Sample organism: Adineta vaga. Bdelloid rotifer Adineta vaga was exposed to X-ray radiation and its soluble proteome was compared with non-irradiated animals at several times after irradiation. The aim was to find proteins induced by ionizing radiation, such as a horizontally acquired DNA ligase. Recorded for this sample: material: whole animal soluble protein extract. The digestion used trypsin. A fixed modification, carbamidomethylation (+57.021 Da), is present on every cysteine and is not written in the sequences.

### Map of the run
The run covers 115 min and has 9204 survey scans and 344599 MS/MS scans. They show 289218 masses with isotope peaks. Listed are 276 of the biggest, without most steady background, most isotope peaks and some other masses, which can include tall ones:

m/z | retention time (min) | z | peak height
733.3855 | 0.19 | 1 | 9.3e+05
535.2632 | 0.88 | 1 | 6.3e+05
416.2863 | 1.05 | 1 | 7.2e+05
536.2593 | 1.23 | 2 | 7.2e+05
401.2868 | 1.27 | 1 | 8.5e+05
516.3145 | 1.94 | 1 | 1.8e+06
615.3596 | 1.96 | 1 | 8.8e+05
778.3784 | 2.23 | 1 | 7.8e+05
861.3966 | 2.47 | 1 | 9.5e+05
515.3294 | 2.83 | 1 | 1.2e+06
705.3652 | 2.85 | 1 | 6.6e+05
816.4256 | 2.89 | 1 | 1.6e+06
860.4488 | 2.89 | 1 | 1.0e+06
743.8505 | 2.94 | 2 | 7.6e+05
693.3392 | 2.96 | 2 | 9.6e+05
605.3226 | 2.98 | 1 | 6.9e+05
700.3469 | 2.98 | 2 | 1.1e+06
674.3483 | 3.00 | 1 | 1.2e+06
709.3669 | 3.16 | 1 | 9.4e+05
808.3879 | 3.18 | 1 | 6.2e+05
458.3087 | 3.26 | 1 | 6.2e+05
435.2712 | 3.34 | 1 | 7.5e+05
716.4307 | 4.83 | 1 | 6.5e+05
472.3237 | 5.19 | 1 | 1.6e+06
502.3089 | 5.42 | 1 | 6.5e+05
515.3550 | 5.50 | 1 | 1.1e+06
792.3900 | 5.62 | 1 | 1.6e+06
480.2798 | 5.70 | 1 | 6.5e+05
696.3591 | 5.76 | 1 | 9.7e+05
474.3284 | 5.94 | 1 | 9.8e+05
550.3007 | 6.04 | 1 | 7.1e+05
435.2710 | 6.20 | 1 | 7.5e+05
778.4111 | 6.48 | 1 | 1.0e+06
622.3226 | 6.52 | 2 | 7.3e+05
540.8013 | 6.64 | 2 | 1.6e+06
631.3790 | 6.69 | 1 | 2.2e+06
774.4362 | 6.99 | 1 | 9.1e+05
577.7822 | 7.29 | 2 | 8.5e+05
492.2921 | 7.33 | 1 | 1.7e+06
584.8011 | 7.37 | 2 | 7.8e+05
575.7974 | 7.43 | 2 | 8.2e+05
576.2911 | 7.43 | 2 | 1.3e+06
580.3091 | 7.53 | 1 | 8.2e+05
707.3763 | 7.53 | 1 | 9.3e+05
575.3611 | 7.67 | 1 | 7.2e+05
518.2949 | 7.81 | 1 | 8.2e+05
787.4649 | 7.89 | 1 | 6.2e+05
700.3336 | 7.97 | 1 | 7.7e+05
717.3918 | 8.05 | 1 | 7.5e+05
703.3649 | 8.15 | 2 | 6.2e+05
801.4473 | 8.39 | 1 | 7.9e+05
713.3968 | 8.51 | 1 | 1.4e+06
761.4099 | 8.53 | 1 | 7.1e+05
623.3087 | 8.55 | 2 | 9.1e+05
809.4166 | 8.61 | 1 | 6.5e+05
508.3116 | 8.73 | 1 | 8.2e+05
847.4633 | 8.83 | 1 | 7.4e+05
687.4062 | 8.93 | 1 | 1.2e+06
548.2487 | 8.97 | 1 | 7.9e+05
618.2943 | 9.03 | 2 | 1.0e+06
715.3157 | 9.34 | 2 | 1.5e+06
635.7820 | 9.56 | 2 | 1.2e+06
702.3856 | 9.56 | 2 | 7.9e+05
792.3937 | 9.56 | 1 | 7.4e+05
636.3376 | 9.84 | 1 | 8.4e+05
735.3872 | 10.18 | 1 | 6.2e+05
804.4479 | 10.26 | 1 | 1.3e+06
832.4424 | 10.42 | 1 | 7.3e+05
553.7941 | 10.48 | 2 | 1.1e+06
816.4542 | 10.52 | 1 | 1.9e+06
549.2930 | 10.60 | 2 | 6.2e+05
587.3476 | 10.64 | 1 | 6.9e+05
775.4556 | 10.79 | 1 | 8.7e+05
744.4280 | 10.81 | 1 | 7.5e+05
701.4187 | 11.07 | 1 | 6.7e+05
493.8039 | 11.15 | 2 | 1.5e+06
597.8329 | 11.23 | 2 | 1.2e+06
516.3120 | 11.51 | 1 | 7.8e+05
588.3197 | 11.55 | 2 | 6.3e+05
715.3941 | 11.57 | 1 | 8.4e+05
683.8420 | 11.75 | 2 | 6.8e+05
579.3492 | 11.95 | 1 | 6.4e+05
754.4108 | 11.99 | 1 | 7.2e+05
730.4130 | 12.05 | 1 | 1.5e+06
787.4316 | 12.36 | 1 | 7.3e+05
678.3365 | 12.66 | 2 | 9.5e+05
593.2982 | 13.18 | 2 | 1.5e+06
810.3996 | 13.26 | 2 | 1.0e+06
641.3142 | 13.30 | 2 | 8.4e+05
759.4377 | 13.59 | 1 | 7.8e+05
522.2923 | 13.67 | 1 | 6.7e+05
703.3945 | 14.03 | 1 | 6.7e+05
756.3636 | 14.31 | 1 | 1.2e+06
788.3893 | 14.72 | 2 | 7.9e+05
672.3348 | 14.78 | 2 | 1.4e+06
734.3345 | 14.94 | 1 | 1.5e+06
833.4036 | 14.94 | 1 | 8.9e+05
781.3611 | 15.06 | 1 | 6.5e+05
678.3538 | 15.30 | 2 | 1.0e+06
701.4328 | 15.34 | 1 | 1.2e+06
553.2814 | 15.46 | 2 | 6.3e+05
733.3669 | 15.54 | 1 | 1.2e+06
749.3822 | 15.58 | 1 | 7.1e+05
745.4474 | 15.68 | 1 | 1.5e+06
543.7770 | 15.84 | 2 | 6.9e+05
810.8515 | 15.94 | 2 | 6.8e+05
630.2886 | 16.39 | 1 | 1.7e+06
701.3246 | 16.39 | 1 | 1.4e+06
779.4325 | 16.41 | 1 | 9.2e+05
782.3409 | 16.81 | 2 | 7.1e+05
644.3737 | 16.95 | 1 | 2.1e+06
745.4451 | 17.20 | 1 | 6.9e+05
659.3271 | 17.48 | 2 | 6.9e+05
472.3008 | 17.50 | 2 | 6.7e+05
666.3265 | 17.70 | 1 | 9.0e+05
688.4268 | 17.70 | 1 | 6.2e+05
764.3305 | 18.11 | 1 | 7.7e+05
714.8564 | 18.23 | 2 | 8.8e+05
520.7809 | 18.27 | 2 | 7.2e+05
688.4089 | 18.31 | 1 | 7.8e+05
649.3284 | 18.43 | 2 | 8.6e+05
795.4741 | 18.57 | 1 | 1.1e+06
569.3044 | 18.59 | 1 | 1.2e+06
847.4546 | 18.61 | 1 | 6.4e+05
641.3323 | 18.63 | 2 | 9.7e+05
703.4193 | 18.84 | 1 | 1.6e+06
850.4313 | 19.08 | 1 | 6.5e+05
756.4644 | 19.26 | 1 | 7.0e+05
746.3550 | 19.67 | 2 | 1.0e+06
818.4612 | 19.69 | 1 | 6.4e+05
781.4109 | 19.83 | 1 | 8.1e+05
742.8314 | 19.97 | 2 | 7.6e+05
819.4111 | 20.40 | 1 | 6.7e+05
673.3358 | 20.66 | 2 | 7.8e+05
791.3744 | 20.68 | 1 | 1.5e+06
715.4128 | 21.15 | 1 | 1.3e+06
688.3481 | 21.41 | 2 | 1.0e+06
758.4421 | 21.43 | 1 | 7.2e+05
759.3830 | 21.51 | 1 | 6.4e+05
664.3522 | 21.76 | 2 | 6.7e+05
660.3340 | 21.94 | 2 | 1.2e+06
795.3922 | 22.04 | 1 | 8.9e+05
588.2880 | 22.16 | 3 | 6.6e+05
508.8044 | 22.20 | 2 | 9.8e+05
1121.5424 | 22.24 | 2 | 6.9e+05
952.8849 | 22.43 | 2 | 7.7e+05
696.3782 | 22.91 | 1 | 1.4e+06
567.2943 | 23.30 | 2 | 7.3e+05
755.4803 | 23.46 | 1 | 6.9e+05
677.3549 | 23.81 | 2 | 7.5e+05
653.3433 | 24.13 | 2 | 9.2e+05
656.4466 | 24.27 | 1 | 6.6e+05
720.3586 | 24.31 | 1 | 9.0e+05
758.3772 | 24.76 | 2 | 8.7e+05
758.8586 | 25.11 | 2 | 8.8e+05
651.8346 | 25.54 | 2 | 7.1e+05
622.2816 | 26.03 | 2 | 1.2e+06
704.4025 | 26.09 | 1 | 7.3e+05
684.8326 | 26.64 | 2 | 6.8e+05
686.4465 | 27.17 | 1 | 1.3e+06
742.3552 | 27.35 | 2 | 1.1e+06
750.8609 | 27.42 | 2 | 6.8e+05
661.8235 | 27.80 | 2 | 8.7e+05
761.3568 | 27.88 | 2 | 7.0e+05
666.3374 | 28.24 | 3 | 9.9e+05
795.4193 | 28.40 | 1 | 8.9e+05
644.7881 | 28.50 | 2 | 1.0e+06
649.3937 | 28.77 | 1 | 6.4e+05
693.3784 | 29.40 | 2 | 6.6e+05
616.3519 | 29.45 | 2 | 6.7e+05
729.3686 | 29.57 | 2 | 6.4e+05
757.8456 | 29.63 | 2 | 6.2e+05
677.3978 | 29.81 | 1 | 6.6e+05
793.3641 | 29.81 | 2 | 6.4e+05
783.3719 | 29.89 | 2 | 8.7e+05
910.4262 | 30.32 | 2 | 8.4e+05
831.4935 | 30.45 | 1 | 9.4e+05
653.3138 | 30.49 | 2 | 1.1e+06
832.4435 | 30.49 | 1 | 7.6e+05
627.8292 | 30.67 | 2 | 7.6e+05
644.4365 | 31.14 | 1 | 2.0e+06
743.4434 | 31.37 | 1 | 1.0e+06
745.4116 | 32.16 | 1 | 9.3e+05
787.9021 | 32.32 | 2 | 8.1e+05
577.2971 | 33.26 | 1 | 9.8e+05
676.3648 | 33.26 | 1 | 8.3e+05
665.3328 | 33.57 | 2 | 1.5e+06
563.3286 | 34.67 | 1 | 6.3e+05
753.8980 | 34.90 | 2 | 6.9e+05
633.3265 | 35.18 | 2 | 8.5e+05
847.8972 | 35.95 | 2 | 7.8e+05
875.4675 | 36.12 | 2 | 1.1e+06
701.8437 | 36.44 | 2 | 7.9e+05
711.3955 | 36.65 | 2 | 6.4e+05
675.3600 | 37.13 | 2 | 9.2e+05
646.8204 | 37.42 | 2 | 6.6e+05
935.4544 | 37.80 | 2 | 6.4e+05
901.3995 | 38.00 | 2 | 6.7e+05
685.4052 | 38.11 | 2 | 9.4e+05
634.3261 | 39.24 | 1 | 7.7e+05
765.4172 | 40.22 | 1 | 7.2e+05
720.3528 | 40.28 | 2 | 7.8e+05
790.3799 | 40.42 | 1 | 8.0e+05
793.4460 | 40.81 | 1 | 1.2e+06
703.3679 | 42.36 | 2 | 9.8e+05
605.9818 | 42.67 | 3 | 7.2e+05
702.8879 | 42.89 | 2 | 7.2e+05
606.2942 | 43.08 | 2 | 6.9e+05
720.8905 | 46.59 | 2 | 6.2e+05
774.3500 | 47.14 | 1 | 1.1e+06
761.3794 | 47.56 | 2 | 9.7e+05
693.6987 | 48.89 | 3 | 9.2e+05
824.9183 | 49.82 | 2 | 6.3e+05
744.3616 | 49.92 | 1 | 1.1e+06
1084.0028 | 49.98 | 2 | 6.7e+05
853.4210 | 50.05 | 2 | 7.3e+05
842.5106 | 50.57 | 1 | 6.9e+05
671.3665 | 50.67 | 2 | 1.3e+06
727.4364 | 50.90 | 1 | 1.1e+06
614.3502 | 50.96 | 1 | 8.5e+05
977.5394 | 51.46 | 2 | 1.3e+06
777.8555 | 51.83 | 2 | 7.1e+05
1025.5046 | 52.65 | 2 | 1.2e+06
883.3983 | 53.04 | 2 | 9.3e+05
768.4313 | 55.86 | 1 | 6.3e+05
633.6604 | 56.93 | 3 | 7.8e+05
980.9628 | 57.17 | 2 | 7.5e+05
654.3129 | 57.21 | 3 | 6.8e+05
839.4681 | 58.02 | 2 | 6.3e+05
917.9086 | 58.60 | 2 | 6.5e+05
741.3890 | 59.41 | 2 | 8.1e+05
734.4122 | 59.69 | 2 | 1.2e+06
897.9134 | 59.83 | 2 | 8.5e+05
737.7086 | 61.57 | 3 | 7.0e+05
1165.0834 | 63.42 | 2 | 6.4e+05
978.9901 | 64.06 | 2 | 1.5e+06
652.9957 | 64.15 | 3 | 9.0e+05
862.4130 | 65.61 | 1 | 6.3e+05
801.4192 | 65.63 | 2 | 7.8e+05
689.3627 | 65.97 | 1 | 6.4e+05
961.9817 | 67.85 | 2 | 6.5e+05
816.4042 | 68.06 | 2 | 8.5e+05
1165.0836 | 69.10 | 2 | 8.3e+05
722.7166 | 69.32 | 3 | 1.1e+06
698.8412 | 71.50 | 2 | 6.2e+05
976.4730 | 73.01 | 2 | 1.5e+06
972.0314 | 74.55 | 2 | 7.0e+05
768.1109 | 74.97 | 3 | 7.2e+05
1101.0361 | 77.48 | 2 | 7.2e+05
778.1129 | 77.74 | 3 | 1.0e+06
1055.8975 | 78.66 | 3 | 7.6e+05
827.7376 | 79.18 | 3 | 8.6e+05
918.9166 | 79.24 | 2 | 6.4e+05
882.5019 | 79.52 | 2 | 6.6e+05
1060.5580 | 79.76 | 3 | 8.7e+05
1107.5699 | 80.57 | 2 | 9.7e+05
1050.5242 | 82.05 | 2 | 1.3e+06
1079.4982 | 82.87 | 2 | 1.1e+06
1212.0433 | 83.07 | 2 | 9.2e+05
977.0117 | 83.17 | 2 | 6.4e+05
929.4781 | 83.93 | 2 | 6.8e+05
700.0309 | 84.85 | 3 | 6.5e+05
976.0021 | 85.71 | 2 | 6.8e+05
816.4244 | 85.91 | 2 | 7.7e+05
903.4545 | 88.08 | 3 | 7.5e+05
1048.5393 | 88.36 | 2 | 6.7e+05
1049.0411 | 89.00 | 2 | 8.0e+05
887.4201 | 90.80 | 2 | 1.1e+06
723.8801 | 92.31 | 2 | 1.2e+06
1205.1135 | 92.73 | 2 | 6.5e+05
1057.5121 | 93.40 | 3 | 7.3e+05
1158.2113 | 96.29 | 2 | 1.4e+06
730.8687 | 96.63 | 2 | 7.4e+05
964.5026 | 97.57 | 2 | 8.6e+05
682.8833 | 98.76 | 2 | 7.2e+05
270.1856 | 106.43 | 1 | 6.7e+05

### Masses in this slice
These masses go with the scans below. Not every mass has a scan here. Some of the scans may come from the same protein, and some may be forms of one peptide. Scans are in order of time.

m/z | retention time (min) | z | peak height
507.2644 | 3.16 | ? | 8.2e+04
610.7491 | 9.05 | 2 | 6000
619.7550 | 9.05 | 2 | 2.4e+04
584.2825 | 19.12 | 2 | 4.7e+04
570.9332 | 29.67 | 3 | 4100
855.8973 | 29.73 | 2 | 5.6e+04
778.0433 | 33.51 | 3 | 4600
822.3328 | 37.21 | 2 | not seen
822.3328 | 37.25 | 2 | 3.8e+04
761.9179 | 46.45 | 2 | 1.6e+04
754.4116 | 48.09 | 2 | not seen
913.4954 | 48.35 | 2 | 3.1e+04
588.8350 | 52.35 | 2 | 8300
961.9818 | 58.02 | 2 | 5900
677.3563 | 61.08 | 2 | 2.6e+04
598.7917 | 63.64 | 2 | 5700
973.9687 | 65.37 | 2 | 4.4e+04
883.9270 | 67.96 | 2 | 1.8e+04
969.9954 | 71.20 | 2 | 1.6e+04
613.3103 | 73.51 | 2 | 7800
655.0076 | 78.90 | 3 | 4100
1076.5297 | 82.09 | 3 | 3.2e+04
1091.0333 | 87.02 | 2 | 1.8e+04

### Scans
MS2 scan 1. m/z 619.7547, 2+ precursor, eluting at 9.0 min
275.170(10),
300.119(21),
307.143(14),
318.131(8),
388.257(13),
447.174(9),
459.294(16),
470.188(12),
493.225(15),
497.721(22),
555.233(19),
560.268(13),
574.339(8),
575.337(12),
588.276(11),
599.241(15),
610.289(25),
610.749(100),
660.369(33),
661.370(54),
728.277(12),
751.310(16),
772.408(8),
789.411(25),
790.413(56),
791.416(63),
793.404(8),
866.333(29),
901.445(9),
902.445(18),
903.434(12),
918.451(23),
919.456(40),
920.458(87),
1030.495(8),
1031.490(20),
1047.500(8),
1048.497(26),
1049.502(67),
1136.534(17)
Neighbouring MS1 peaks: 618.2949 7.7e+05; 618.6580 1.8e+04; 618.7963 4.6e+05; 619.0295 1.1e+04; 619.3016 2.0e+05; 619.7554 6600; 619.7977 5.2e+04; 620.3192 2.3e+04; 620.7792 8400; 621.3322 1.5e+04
Candidate: EDKDEEWCK, probability 0.99
From: Proteasomal ubiquitin receptor ADRM1-like protein (EDS130_LOCUS17653, A0A815EYM8, Adineta ricciae)
What each peak is: precursor-H2O^2 = 610.749, y6 = 866.333, y7^2 = 497.721, b5-H2O^2 = 300.119, y8^2 = 555.233, y5 = 751.310, y3 = 493.225, y2 = 307.143, b4-H2O = 470.188, b6-H2O = 728.277
Another precursor seems to contribute: TSEEESNALQK, charge 2, m/z 618.29; its peaks: y2 = 275.170, b3 = 318.131, y3 = 388.257, b4 = 447.174, y4 = 459.294, y6 = 660.369, y7 = 789.411, y8 = 918.451, y9 = 1047.500

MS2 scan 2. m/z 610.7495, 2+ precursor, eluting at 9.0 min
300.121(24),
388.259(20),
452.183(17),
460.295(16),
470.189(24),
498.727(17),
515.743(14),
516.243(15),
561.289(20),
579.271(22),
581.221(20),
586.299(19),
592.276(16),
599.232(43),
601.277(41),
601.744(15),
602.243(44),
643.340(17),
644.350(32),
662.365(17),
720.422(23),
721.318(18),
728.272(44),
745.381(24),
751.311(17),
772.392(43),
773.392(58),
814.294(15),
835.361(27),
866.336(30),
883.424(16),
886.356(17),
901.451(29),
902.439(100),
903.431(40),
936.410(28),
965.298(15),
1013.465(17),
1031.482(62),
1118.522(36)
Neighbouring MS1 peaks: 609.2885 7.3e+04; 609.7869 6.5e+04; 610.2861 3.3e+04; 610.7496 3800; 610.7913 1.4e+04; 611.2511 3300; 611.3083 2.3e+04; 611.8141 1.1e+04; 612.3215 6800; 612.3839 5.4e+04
Candidate: (pyro)-EDKDEEWCK, probability 0.40
From: Proteasomal ubiquitin receptor ADRM1-like protein (EDS130_LOCUS17653, A0A815EYM8, Adineta ricciae), if the peptide is right
What each peak is: b6 = 728.272, b5 = 599.232, y6 = 866.336, b4 = 470.189, b5^2 = 300.121, b5-H2O = 581.221, y5 = 751.311, b4-H2O = 452.183, precursor-H2O^2 = 601.744

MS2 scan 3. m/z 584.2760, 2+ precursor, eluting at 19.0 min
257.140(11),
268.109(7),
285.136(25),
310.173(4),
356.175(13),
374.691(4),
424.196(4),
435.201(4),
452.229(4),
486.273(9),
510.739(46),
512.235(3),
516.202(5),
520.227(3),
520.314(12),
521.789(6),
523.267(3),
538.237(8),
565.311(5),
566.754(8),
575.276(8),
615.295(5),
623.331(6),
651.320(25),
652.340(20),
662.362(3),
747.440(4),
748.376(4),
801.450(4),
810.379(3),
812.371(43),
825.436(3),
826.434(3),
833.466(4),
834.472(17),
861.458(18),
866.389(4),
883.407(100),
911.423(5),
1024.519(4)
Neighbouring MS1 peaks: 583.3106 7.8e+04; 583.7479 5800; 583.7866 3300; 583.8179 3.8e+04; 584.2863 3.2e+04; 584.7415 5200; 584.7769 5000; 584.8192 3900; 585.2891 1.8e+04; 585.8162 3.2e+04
Candidate: FHACSLNYR, probability 0.98
From: Enoyl reductase (ER) domain-containing protein (EDS130_LOCUS28879, A0A815Z6G9, Adineta ricciae)
What each peak is: y7 = 883.407, y8^2 = 510.739, y6 = 812.371, b2 = 285.136, y5 = 652.340, b3 = 356.175, a2 = 257.140, precursor-H2O^2 = 575.276, y4 = 565.311, b4 = 516.202, y3 = 452.229, y7-NH3 = 866.389, y3-NH3 = 435.201

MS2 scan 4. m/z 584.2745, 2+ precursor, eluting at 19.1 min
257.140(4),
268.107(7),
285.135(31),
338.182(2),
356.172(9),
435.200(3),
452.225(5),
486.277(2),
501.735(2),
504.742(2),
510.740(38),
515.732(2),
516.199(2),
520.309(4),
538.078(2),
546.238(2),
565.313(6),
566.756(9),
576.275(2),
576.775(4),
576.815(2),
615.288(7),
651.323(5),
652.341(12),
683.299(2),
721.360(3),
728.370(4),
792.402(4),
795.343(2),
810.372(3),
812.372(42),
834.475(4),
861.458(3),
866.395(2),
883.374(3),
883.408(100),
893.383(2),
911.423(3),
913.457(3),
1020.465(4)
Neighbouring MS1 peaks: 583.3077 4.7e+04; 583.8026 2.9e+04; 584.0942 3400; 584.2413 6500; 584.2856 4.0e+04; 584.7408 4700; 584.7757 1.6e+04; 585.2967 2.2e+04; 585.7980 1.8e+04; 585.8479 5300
The same precursor as scan 3 and at about the same time. Shared peaks include scan 3's b3, b4, y3, y4, y5, y6, y7 and y8^2.
Candidate: FHACSLNYR, probability 0.98
From: Enoyl reductase (ER) domain-containing protein (EDS130_LOCUS28879, A0A815Z6G9, Adineta ricciae)
What each peak is: y7 = 883.408, y6 = 812.372, y8^2 = 510.740, b2 = 285.135, y5 = 652.341, b3 = 356.172, y4 = 565.313, y3 = 452.225, a2 = 257.140, y8 = 1020.465, y3-NH3 = 435.200, y2 = 338.182, b4 = 516.199, y6-NH3 = 795.343, y8-H2O^2 = 501.735

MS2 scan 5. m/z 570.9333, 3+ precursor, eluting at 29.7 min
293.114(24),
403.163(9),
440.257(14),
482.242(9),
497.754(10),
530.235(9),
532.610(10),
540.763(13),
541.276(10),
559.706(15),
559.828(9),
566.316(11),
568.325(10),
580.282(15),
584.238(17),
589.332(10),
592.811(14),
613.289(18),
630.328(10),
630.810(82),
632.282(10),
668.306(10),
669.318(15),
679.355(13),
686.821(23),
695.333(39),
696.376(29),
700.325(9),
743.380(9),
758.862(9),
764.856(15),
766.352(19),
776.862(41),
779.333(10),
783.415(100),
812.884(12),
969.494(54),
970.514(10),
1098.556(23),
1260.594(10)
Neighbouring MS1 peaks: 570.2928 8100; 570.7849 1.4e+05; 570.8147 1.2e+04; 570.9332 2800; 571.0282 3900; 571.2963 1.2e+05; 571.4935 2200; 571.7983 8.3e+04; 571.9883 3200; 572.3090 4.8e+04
Candidate: SAYEYQWSQQHVGK, probability 0.99
From: Enoyl reductase (ER) domain-containing protein (EDS130_LOCUS28879, A0A815Z6G9, Adineta ricciae)
What each peak is: y7 = 783.415, y10^2 = 630.810, y8 = 969.494, y12^2 = 776.862, y11^2 = 695.333, y6 = 696.376, internal YE = 293.114, y11-NH3^2 = 686.821, internal YEYQ = 584.238, y4 = 440.257, y6-NH3 = 679.355, y9-NH3^2 = 540.763, y10 = 1260.594, y5 = 568.325, internal QWSQ = 530.235

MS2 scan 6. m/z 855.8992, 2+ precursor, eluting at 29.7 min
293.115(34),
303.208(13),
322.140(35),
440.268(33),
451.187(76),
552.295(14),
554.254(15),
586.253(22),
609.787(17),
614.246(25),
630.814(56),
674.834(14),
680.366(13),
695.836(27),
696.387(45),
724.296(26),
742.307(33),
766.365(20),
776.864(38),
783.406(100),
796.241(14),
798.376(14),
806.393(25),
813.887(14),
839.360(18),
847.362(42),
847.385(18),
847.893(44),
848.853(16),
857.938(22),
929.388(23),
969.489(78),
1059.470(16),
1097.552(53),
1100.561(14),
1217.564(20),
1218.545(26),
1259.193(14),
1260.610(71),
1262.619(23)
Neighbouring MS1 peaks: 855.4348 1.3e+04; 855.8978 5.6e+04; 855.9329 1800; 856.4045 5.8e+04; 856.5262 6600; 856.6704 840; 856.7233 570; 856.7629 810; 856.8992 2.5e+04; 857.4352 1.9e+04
Same neutral mass as scan 5, at another charge and at about the same time. The peaks in common include that scan's y4, y6, y7, y8, y10, y10^2 and y12^2.
Candidate: SAYEYQWSQQHVGK, probability 0.99
From: Enoyl reductase (ER) domain-containing protein (EDS130_LOCUS28879, A0A815Z6G9, Adineta ricciae)
What each peak is: y7 = 783.406, y8 = 969.489, b4 = 451.187, y10 = 1260.610, y10^2 = 630.814, y9 = 1097.552, y6 = 696.387, y12^2 = 776.864, b3 = 322.140, internal YE = 293.115, y4 = 440.268, b6 = 742.307, b6-H2O = 724.296, b5 = 614.246, a5 = 586.253, precursor-NH3^2 = 847.385, y3 = 303.208

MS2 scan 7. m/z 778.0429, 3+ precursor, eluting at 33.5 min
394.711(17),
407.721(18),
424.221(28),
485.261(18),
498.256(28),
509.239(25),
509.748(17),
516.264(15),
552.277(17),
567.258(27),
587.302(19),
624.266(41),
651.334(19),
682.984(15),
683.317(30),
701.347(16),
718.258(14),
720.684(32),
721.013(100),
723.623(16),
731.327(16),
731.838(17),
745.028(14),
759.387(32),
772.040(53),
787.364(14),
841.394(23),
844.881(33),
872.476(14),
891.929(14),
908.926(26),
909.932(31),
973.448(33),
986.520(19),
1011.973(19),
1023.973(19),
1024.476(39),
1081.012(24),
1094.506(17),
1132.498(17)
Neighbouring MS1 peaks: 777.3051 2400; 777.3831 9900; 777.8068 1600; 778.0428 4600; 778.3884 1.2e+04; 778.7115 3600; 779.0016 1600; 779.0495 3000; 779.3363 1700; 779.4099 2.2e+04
Candidate: none found

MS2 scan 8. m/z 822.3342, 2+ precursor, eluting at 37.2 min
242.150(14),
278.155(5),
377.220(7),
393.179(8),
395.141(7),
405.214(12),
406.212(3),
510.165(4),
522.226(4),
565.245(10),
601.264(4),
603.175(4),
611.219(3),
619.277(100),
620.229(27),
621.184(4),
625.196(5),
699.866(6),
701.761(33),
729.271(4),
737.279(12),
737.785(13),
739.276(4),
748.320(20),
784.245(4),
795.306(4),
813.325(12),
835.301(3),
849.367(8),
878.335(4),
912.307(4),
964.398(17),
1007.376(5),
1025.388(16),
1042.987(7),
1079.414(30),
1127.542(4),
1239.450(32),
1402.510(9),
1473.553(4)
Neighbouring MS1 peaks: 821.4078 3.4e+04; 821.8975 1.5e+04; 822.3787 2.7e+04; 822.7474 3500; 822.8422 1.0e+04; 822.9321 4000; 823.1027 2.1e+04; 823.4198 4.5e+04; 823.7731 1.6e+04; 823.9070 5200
Candidate: GIAYCDDTEPEDMK, probability 0.75
What each peak is: y5 = 619.277, y11^2 = 701.761, y10 = 1239.450, y9 = 1079.414, y10^2 = 620.229, y6 = 748.320, y8 = 964.398, b9 = 1025.388, b3 = 242.150, y12^2 M+1 = 737.785, precursor-H2O^2 = 813.325, b4 = 405.214, y12^2 = 737.279, b5 = 565.245, y11 = 1402.510, y7 = 849.367, y3 = 393.179, internal AYC = 395.141, a4 = 377.220, y2 = 278.155, b9-H2O = 1007.376, b8-H2O = 878.335, y5-H2O = 601.264, y4 = 522.226, internal AYCD = 510.165, b7 = 795.306, y12 = 1473.553, y10-H2O^2 = 611.219

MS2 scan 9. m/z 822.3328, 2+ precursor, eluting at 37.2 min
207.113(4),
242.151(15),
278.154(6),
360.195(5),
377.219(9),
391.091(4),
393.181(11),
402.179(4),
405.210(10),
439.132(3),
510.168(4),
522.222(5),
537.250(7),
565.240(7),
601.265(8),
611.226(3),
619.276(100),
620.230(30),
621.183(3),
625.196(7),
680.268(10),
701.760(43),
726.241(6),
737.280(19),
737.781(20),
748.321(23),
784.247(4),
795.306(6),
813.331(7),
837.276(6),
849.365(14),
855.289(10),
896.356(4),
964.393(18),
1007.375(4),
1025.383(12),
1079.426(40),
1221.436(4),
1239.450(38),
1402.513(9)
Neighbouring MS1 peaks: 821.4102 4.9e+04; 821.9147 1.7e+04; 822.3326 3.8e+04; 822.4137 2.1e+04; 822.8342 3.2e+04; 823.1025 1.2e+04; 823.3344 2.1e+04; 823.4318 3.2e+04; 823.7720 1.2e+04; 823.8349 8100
Candidate: GIAYCDDTEPEDMK, probability 0.75
What each peak is: y5 = 619.276, y11^2 = 701.760, y9 = 1079.426, y10 = 1239.450, y10^2 = 620.230, y6 = 748.321, y12^2 M+1 = 737.781, y12^2 = 737.280, y8 = 964.393, b3 = 242.151, y7 = 849.365, b9 = 1025.383, y3 = 393.181, b4 = 405.210, b6 = 680.268, y11 = 1402.513, a4 = 377.219, y5-H2O = 601.265, b5 = 565.240, precursor-H2O^2 = 813.331, a5 = 537.250, y2 = 278.154, b7 = 795.306, y4 = 522.222, internal AYCD = 510.168, y10-H2O = 1221.436, b9-H2O = 1007.375, internal CDD = 391.091, b8 = 896.356, internal YCD = 439.132, y10-H2O^2 = 611.226

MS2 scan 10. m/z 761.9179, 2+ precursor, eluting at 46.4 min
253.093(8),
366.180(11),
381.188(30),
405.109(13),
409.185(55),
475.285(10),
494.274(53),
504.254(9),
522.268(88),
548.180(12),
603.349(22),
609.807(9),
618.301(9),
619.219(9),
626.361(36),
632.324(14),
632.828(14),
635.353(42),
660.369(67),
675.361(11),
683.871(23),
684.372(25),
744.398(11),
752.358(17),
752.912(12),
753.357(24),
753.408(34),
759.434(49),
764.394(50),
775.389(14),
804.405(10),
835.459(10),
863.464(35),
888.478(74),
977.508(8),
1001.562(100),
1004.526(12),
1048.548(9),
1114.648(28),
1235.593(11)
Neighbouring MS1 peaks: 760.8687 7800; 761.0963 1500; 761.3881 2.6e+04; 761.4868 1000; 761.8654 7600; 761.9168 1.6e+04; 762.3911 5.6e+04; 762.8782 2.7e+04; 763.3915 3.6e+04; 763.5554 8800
Candidate: GVDHILEVGGANTLK, probability 0.99
From: Enoyl reductase (ER) domain-containing protein (EDS130_LOCUS28879, A0A815Z6G9, Adineta ricciae)
What each peak is: y10 = 1001.562, b5 = 522.268, y9 = 888.478, y7 = 660.369, b4 = 409.185, a5 = 494.274, b7 = 764.394, y8 = 759.434, b6 = 635.353, y12^2 = 626.361, b8 = 863.464, precursor-NH3^2 = 753.408, a4 = 381.188, y11 = 1114.648, y13^2 M+1 = 684.372, y13^2 = 683.871, y6 = 603.349, b13^2 M+1 = 632.828, b13^2 = 632.324, precursor-H2O^2 = 752.912, y13-NH3^2 = 675.361, internal DHI = 366.180, y4 = 475.285, b11 = 1048.548, b5-H2O = 504.254, b10 = 977.508, internal DH = 253.093

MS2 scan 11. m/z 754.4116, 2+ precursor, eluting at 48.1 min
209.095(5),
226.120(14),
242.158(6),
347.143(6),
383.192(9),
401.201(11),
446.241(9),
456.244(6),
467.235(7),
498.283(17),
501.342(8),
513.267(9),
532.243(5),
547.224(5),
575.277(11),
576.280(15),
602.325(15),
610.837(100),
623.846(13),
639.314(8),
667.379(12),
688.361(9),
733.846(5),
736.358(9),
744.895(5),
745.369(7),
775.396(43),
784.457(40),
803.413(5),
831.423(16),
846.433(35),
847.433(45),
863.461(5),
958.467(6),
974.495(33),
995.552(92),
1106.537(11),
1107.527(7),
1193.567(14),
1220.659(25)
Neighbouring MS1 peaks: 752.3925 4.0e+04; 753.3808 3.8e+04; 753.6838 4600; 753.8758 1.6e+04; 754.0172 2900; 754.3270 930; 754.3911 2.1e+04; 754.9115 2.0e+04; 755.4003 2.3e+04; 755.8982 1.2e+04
Candidate: SSIPQPNPGEIQIK, probability 0.90
From: Enoyl reductase (ER) domain-containing protein (EDS130_LOCUS28879, A0A815Z6G9, Adineta ricciae)
What each peak is: y11^2 = 610.837, y9 = 995.552, y7 = 784.457, y11 = 1220.659, y9^2 = 498.283, y11-NH3^2 = 602.325, internal PQ = 226.120, y12^2 = 667.379, b5 = 513.267, y4 = 501.342, b8-H2O = 803.413
Another precursor seems to contribute: ALESMQASLEAEAR, charge 2, m/z 753.37; its peaks: b4 = 401.201, b5 = 532.243, y5 = 575.277, y6 = 688.361, y7 = 775.396, y8 = 846.433, y9 = 974.495

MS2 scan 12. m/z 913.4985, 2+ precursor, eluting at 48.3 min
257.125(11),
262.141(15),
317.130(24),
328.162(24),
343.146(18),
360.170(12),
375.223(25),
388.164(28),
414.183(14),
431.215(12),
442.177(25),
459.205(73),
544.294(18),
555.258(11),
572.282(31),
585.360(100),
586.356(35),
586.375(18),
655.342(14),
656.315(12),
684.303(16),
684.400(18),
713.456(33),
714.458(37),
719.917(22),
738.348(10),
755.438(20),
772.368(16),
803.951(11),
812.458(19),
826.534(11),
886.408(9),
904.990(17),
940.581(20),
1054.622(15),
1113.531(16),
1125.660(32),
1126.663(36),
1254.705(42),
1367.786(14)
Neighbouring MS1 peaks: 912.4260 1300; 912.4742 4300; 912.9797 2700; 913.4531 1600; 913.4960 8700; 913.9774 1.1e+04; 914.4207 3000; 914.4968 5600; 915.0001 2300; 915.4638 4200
Candidate: AMNAAIEANNIKPIIDK, probability 0.99
From: Enoyl reductase (ER) domain-containing protein (EDS130_LOCUS28879, A0A815Z6G9, Adineta ricciae)
What each peak is: y5 = 585.360, b5 = 459.205, y11 = 1254.705, y10 M+1 = 1126.663, y6 = 713.456, y10 = 1125.660, b6 = 572.282, b4 = 388.164, b5-NH3 = 442.177, y3 = 375.223, b3 = 317.130, y13^2 = 719.917, y8 = 940.581, y14^2 = 755.438, y15^2 = 812.458, a6 = 544.294, y12^2 = 684.400, precursor-NH3^2 = 904.990, b8 = 772.368, b7-NH3 = 684.303, b11 = 1113.531, y9 = 1054.622, y2 = 262.141, y12 = 1367.786, a4 = 360.170, internal NAA = 257.125, y7 = 826.534, y15-NH3^2 = 803.951, b6-NH3 = 555.258, b9 = 886.408

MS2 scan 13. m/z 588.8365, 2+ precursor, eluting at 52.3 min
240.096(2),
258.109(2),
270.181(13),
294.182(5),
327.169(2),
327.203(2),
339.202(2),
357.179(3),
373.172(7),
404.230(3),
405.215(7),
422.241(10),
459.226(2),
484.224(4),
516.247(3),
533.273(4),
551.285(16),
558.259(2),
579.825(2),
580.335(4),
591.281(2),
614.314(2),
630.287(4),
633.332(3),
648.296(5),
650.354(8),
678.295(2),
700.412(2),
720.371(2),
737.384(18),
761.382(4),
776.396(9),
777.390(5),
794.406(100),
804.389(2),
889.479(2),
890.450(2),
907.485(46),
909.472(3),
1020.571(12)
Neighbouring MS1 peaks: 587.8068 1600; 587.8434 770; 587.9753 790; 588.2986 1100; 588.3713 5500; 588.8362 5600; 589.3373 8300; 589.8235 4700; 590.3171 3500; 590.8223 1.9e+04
Candidate: GVLIGSVEQFK, probability 0.99
From: Enoyl reductase (ER) domain-containing protein (EDS130_LOCUS28879, A0A815Z6G9, Adineta ricciae)
What each peak is: y7 = 794.406, y8 = 907.485, y6 = 737.384, y4 = 551.285, b3 = 270.181, y9 = 1020.571, y3 = 422.241, y7-H2O = 776.396, y5 = 650.354, y3-NH3 = 405.215, internal GSVE = 373.172, y7-NH3 = 777.390, y2 = 294.182, y4-H2O = 533.273, internal VEQ = 357.179, y5-NH3 = 633.332, y3-H2O = 404.230, precursor-H2O^2 = 579.825, y8-H2O = 889.479, internal EQ = 258.109, internal EQ-H2O = 240.096

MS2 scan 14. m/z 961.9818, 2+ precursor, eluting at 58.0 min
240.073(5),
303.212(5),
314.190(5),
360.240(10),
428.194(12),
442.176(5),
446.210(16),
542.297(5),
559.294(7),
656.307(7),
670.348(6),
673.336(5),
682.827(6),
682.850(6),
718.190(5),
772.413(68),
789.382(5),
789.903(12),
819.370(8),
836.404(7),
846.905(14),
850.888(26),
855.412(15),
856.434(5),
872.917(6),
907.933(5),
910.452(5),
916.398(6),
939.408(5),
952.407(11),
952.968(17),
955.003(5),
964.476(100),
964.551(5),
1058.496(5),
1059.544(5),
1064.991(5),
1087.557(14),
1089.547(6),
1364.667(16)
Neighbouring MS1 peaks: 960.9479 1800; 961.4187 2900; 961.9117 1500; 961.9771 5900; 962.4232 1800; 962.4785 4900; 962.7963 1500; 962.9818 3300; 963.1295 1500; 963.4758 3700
Candidate: NVMTINYSEVPEWGKR, probability 0.99
From: Enoyl reductase (ER) domain-containing protein (EDS130_LOCUS28879, A0A815Z6G9, Adineta ricciae)
What each peak is: y6 = 772.413, precursor-H2O^2 = 952.968, b4 = 446.210, y11 = 1364.667, y9 = 1087.557, y14-NH3^2 = 846.905, y13^2 = 789.903, b4-H2O = 428.194, y3 = 360.240, b7-NH3 = 819.370, b5 = 559.294, b7 = 836.404, b6-NH3 = 656.307, y2 = 303.212, b6 = 673.336

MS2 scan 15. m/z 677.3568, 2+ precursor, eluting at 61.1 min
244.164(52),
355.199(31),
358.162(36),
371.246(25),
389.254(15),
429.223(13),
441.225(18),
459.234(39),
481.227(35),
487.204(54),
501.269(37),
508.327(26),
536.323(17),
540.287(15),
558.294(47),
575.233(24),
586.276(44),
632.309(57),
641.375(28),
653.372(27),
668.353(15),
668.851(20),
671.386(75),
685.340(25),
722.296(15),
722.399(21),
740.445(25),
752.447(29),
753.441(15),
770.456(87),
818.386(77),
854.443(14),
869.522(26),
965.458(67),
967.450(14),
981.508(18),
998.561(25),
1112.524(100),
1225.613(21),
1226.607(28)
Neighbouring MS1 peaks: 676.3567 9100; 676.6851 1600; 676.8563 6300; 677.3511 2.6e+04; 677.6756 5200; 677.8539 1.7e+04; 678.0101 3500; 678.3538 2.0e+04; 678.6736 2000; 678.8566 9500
Candidate: KLFFWMQEPK, probability 0.99
From: Proteasomal ubiquitin receptor ADRM1-like protein (EDS130_LOCUS17653, A0A815EYM8, Adineta ricciae)
What each peak is: y8 = 1112.524, y6 = 818.386, y7 = 965.458, y5 = 632.309, y2 = 244.164, y4 = 501.269, internal FFW = 481.227, y3-H2O = 355.199, y9 M+1 = 1226.607, a4 = 508.327, b3-H2O = 371.246, y9 = 1225.613, b5 = 722.399, precursor-NH3^2 = 668.851, b7 = 981.508, b4 = 536.323, precursor-H2O^2 = 668.353, b3 = 389.254

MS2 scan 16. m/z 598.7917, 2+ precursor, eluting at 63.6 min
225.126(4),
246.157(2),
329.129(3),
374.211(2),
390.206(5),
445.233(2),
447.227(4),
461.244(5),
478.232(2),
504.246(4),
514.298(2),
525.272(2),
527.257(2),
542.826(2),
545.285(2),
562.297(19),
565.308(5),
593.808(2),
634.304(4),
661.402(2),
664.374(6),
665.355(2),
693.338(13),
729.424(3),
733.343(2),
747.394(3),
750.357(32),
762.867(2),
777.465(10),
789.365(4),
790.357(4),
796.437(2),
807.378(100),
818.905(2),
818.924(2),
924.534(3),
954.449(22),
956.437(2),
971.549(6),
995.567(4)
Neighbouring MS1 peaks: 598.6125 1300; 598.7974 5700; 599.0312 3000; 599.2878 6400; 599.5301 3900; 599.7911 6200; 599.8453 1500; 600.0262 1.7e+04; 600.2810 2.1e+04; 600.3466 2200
Candidate: (ac)-SLFGGMTSQAR, probability 0.99
From: Proteasomal ubiquitin receptor ADRM1-like protein (EDS130_LOCUS17653, A0A815EYM8, Adineta ricciae)
What each peak is: y8 = 807.378, y7 = 750.357, y9 = 954.449, y5 = 562.297, y6 = 693.338, b3 = 390.206, y4 = 461.244, b5 = 504.246, y8-NH3 = 790.357, y8-H2O = 789.365, b4 = 447.227, b2-H2O = 225.126, y3 = 374.211, y7-NH3 = 733.343, y2 = 246.157, y10-H2O^2 = 525.272

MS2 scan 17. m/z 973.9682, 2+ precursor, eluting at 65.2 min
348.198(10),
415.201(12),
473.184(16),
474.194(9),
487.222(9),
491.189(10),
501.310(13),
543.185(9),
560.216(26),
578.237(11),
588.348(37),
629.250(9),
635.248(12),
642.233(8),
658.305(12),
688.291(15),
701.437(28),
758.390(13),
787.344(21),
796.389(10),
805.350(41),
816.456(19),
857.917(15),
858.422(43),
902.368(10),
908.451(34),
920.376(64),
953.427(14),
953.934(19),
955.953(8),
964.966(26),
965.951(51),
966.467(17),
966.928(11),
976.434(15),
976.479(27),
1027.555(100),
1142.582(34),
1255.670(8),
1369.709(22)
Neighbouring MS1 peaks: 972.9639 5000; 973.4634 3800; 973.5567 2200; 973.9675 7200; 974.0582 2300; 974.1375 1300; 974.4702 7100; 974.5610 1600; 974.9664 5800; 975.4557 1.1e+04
Candidate: M(ox)TGGSGAGGIDPNDLSNVLR, probability 0.90
From: Proteasomal ubiquitin receptor ADRM1-like protein (EDS130_LOCUS17653, A0A815EYM8, Adineta ricciae)
What each peak is: y9 = 1027.555, b11 = 920.376, b10 = 805.350, y5 = 588.348, y10 = 1142.582, y6 = 701.437, precursor-H2O^2 = 964.966, b7-H2O = 560.216, y13 = 1369.709, b10-H2O = 787.344, y7 = 816.456, y4 = 501.310, b8 = 635.248, b11-H2O = 902.368, y11 = 1255.670

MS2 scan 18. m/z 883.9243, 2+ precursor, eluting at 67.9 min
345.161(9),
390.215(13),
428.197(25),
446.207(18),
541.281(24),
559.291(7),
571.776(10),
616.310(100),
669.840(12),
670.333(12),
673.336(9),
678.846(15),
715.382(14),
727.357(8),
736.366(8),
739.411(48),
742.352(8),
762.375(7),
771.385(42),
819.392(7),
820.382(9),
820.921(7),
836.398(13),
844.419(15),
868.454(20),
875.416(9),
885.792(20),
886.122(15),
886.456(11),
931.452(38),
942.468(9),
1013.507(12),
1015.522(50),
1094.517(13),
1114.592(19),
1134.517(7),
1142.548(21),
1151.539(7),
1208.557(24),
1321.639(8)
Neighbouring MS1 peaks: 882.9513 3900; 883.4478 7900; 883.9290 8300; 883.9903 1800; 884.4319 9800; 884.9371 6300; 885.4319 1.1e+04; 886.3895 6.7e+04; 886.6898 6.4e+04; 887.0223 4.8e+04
Against scan 14, this peptide measures about 156.12 Da lighter. Recurring here: that scan's b4, b5, b6 and b7. Shifted by that mass: that scan's y6 to 616.310 (y5 here), y9 to 931.452 (y8 here), y11 to 1208.557 (y10 here).
Candidate: NVMTINYSEVPEWGK, probability 0.99
From: Enoyl reductase (ER) domain-containing protein (EDS130_LOCUS28879, A0A815Z6G9, Adineta ricciae)
What each peak is: y5 = 616.310, y8 = 931.452, b4-H2O = 428.197, b5-H2O = 541.281, y10 = 1208.557, b4 = 446.207, y7 = 844.419, y6 = 715.382, y9 = 1094.517, b7 = 836.398, y3 = 390.215, b6 = 673.336, b3 = 345.161, precursor-NH3^2 = 875.416, y11 = 1321.639, b10 = 1151.539, b10-NH3 = 1134.517, b5 = 559.291

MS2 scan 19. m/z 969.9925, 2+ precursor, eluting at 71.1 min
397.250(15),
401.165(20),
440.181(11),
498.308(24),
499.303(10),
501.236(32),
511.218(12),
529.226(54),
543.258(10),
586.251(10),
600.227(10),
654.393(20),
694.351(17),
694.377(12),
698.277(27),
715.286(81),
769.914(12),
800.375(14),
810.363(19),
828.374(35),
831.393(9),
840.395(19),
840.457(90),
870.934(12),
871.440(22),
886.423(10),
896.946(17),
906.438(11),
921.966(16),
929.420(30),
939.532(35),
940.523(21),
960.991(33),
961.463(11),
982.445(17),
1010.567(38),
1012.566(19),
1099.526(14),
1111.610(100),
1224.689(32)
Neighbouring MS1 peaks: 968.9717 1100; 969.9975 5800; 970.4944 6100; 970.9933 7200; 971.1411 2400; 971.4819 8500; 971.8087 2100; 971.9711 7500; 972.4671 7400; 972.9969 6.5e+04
Candidate: PTSDGAGEITAVGEGVTHLK, probability 0.99
From: Enoyl reductase (ER) domain-containing protein (EDS130_LOCUS28879, A0A815Z6G9, Adineta ricciae)
What each peak is: y11 = 1111.610, y8 = 840.457, b8 = 715.286, b6 = 529.226, y10 = 1010.567, y9 = 939.532, b9 = 828.374, precursor-H2O^2 = 960.991, y12 = 1224.689, b10 = 929.420, y4 = 498.308, y18^2 M+1 = 871.440, b4 = 401.165, y6 = 654.393, b18^2 = 840.395, b9-H2O = 810.363, b19^2 = 896.946, b11-H2O = 982.445, y3 = 397.250, b12 = 1099.526, a9 = 800.375, y16^2 = 769.914, y18^2 = 870.934, b6-H2O = 511.218, precursor-NH3^2 = 961.463, b5-H2O = 440.181, b7 = 586.251, b18-H2O^2 = 831.393

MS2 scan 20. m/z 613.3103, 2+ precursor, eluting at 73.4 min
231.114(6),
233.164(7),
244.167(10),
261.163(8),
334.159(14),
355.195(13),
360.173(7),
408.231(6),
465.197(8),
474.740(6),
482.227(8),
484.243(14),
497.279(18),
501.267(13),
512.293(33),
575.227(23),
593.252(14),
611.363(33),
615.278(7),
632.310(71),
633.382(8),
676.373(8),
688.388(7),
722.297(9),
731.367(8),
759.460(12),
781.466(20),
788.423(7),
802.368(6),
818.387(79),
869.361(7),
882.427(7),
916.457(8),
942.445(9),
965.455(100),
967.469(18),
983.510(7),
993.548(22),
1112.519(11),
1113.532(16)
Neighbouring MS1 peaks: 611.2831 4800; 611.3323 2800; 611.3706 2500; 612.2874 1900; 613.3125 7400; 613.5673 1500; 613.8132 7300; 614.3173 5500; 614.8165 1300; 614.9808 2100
Relative to scan 15, the neutral mass is about 128.09 Da lighter. The peaks in common include scan 15's y2, y4, y5, y6, y7 and y8. Shifted by that mass: that scan's b3 to 261.163 (b2 here), b4 to 408.231 (b3 here).
Candidate: LFFWMQEPK, probability 0.99
From: Proteasomal ubiquitin receptor ADRM1-like protein (EDS130_LOCUS17653, A0A815EYM8, Adineta ricciae)
What each peak is: y7 = 965.455, y6 = 818.387, y5 = 632.310, internal WMQE = 575.227, internal FWMQ = 593.252, y4-NH3 = 484.243, y3-H2O = 355.195, y4 = 501.267, y8 = 1112.519, y2 = 244.167, b2 = 261.163, internal FWM = 465.197, a2 = 233.164, y5-NH3 = 615.278, b3 = 408.231

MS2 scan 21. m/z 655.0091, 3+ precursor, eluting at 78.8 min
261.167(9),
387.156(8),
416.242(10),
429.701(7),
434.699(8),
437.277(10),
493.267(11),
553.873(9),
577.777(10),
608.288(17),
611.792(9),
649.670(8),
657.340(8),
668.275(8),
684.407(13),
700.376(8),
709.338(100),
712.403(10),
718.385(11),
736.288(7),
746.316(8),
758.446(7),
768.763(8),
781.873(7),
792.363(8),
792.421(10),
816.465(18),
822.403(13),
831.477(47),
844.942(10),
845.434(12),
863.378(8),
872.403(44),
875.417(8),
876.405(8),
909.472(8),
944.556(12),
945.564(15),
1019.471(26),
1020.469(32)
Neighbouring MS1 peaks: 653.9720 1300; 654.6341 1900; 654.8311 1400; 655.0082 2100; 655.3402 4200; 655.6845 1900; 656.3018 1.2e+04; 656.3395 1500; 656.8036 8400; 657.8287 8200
Candidate: FKPPTIFLFYTDTSTGK, probability 0.90
From: Centrosomal protein of 19 kDa (EDS130_LOCUS25955, A0A814X886, Adineta ricciae)
What each peak is: y7 = 709.338, b7 = 831.477, y8 = 872.403, y9 M+1 = 1020.469, y9 = 1019.471, y6 = 608.288, b6 = 684.407, b8 = 944.556, y5 = 493.267, b7^2 = 416.242

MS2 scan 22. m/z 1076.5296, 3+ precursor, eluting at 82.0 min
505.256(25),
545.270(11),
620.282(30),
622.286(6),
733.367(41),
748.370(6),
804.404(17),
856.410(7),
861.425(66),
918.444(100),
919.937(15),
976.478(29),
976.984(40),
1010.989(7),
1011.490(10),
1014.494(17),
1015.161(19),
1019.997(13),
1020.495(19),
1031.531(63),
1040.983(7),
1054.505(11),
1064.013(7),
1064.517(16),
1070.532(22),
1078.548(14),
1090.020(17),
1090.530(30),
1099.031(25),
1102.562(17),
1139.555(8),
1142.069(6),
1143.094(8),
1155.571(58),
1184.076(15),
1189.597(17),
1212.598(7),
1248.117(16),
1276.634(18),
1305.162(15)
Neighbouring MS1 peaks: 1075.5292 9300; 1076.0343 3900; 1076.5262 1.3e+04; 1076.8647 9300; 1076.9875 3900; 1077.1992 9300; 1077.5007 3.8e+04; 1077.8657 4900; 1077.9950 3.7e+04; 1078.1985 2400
Candidate: VSPNFTQDHIGGQISEGALSSALGGALDGCLR, probability 0.90
From: Enoyl reductase (ER) domain-containing protein (EDS130_LOCUS28879, A0A815Z6G9, Adineta ricciae)
What each peak is: y9 = 918.444, y8 = 861.425, y10 = 1031.531, b23^2 = 1155.571, y6 = 733.367, b19^2 M+1 = 976.984, y5 = 620.282, b22-H2O^2 M+1 = 1090.530, b19^2 = 976.478, b22^2 = 1099.031, y4 = 505.256, precursor-H2O^3 = 1070.532, b20^2 M+1 = 1020.495, y13 = 1276.634, b22-H2O^2 = 1090.020, y7 = 804.404, y11 = 1102.562, y30^3 = 1014.494, y12 = 1189.597, b26^2 = 1248.117, b18^2 = 919.937, b24^2 = 1184.076, b20^2 = 1019.997, b5 = 545.270, b21-H2O^2 = 1054.505, b20-NH3^2 = 1011.490, b10 = 1139.555, b25^2 = 1212.598, b20-H2O^2 = 1010.989

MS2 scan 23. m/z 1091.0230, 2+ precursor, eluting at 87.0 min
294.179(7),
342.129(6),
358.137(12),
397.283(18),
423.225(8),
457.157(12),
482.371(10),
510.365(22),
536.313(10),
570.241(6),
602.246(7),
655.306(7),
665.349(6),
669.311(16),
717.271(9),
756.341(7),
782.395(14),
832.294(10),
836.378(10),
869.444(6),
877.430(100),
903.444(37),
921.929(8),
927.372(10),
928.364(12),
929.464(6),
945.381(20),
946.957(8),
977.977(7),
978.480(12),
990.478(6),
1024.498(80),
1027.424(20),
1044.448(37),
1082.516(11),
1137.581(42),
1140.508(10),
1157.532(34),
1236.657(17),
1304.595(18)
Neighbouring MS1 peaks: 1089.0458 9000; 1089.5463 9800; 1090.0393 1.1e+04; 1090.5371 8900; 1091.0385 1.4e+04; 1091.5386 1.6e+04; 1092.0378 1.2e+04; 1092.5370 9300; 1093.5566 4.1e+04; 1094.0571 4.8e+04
Candidate: AS(fo)NTAEDDLVIFPDEIEFK, probability 0.45; alternatively ASNT(fo)AEDDLVIFPDEIEFK, probability 0.40
Positional isomers that this scan does not fully resolve.
From: Proteasomal ubiquitin receptor ADRM1-like protein (EDS130_LOCUS17653, A0A815EYM8, Adineta ricciae)
What each peak is (top candidate): y7 = 877.430, y8 = 1024.498, y9 = 1137.581, b10 = 1044.448, b11 = 1157.532, b9 = 945.381, b10-NH3 = 1027.424, b12 = 1304.595, y10 = 1236.657, b9-NH3 = 928.364, precursor-NH3^2 = 1082.516, b8 = 832.294, y4 = 536.313, b9-H2O = 927.372, b11-NH3 = 1140.508, b7 = 717.271, y3 = 423.225, b6 = 602.246, y2 = 294.179, internal PDE = 342.129, y5 = 665.349

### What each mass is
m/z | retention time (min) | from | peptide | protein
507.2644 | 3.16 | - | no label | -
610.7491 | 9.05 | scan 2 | (pyro)-EDKDEEWCK (only a guess) | Proteasomal ubiquitin receptor ADRM1-like protein (A0A815EYM8), if the peptide is right
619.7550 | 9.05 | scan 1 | EDKDEEWCK | Proteasomal ubiquitin receptor ADRM1-like protein (A0A815EYM8)
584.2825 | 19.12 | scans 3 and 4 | FHACSLNYR | Enoyl reductase (ER) domain-containing protein (A0A815Z6G9)
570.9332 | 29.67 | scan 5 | SAYEYQWSQQHVGK | Enoyl reductase (ER) domain-containing protein (A0A815Z6G9)
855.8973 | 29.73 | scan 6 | SAYEYQWSQQHVGK | Enoyl reductase (ER) domain-containing protein (A0A815Z6G9)
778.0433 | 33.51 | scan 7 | no label | -
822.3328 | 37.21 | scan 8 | GIAYCDDTEPEDMK (uncertain) | -
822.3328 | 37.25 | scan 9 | GIAYCDDTEPEDMK (uncertain) | -
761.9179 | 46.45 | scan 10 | GVDHILEVGGANTLK | Enoyl reductase (ER) domain-containing protein (A0A815Z6G9)
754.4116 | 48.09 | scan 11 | SSIPQPNPGEIQIK | Enoyl reductase (ER) domain-containing protein (A0A815Z6G9)
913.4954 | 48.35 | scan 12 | AMNAAIEANNIKPIIDK | Enoyl reductase (ER) domain-containing protein (A0A815Z6G9)
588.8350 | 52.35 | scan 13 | GVLIGSVEQFK | Enoyl reductase (ER) domain-containing protein (A0A815Z6G9)
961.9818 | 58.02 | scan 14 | NVMTINYSEVPEWGKR | Enoyl reductase (ER) domain-containing protein (A0A815Z6G9)
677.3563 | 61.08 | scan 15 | KLFFWMQEPK | Proteasomal ubiquitin receptor ADRM1-like protein (A0A815EYM8)
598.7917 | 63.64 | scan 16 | (ac)-SLFGGMTSQAR | Proteasomal ubiquitin receptor ADRM1-like protein (A0A815EYM8)
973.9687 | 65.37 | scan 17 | M(ox)TGGSGAGGIDPNDLSNVLR | Proteasomal ubiquitin receptor ADRM1-like protein (A0A815EYM8)
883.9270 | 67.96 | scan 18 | NVMTINYSEVPEWGK | Enoyl reductase (ER) domain-containing protein (A0A815Z6G9)
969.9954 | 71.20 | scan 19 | PTSDGAGEITAVGEGVTHLK | Enoyl reductase (ER) domain-containing protein (A0A815Z6G9)
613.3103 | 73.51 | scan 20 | LFFWMQEPK | Proteasomal ubiquitin receptor ADRM1-like protein (A0A815EYM8)
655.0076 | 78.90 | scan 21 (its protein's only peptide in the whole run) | FKPPTIFLFYTDTSTGK | Centrosomal protein of 19 kDa (A0A814X886) (rests on one peptide)
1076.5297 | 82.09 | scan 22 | VSPNFTQDHIGGQISEGALSSALGGALDGCLR | Enoyl reductase (ER) domain-containing protein (A0A815Z6G9)
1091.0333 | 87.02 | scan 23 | AS(fo)NTAEDDLVIFPDEIEFK (site uncertain) | Proteasomal ubiquitin receptor ADRM1-like protein (A0A815EYM8)

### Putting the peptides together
- Scans 1, 15, 16, 17, 20 and 23: 6 peptides of Proteasomal ubiquitin receptor ADRM1-like protein (EDS130_LOCUS17653, A0A815EYM8, Adineta ricciae). These scans cover residues 2-12, 58-76, 97-115 and 153-172 of its 420 residues. Scan 2 may belong here too.
- Scans 3, 4, 5, 6, 10, 11, 12, 13, 14, 18, 19 and 22: 10 peptides of Enoyl reductase (ER) domain-containing protein (EDS130_LOCUS28879, A0A815Z6G9, Adineta ricciae). These scans cover residues 22-44, 63-82, 87-118, 212-227, 236-250, 294-321 and 330-343 of its 350 residues.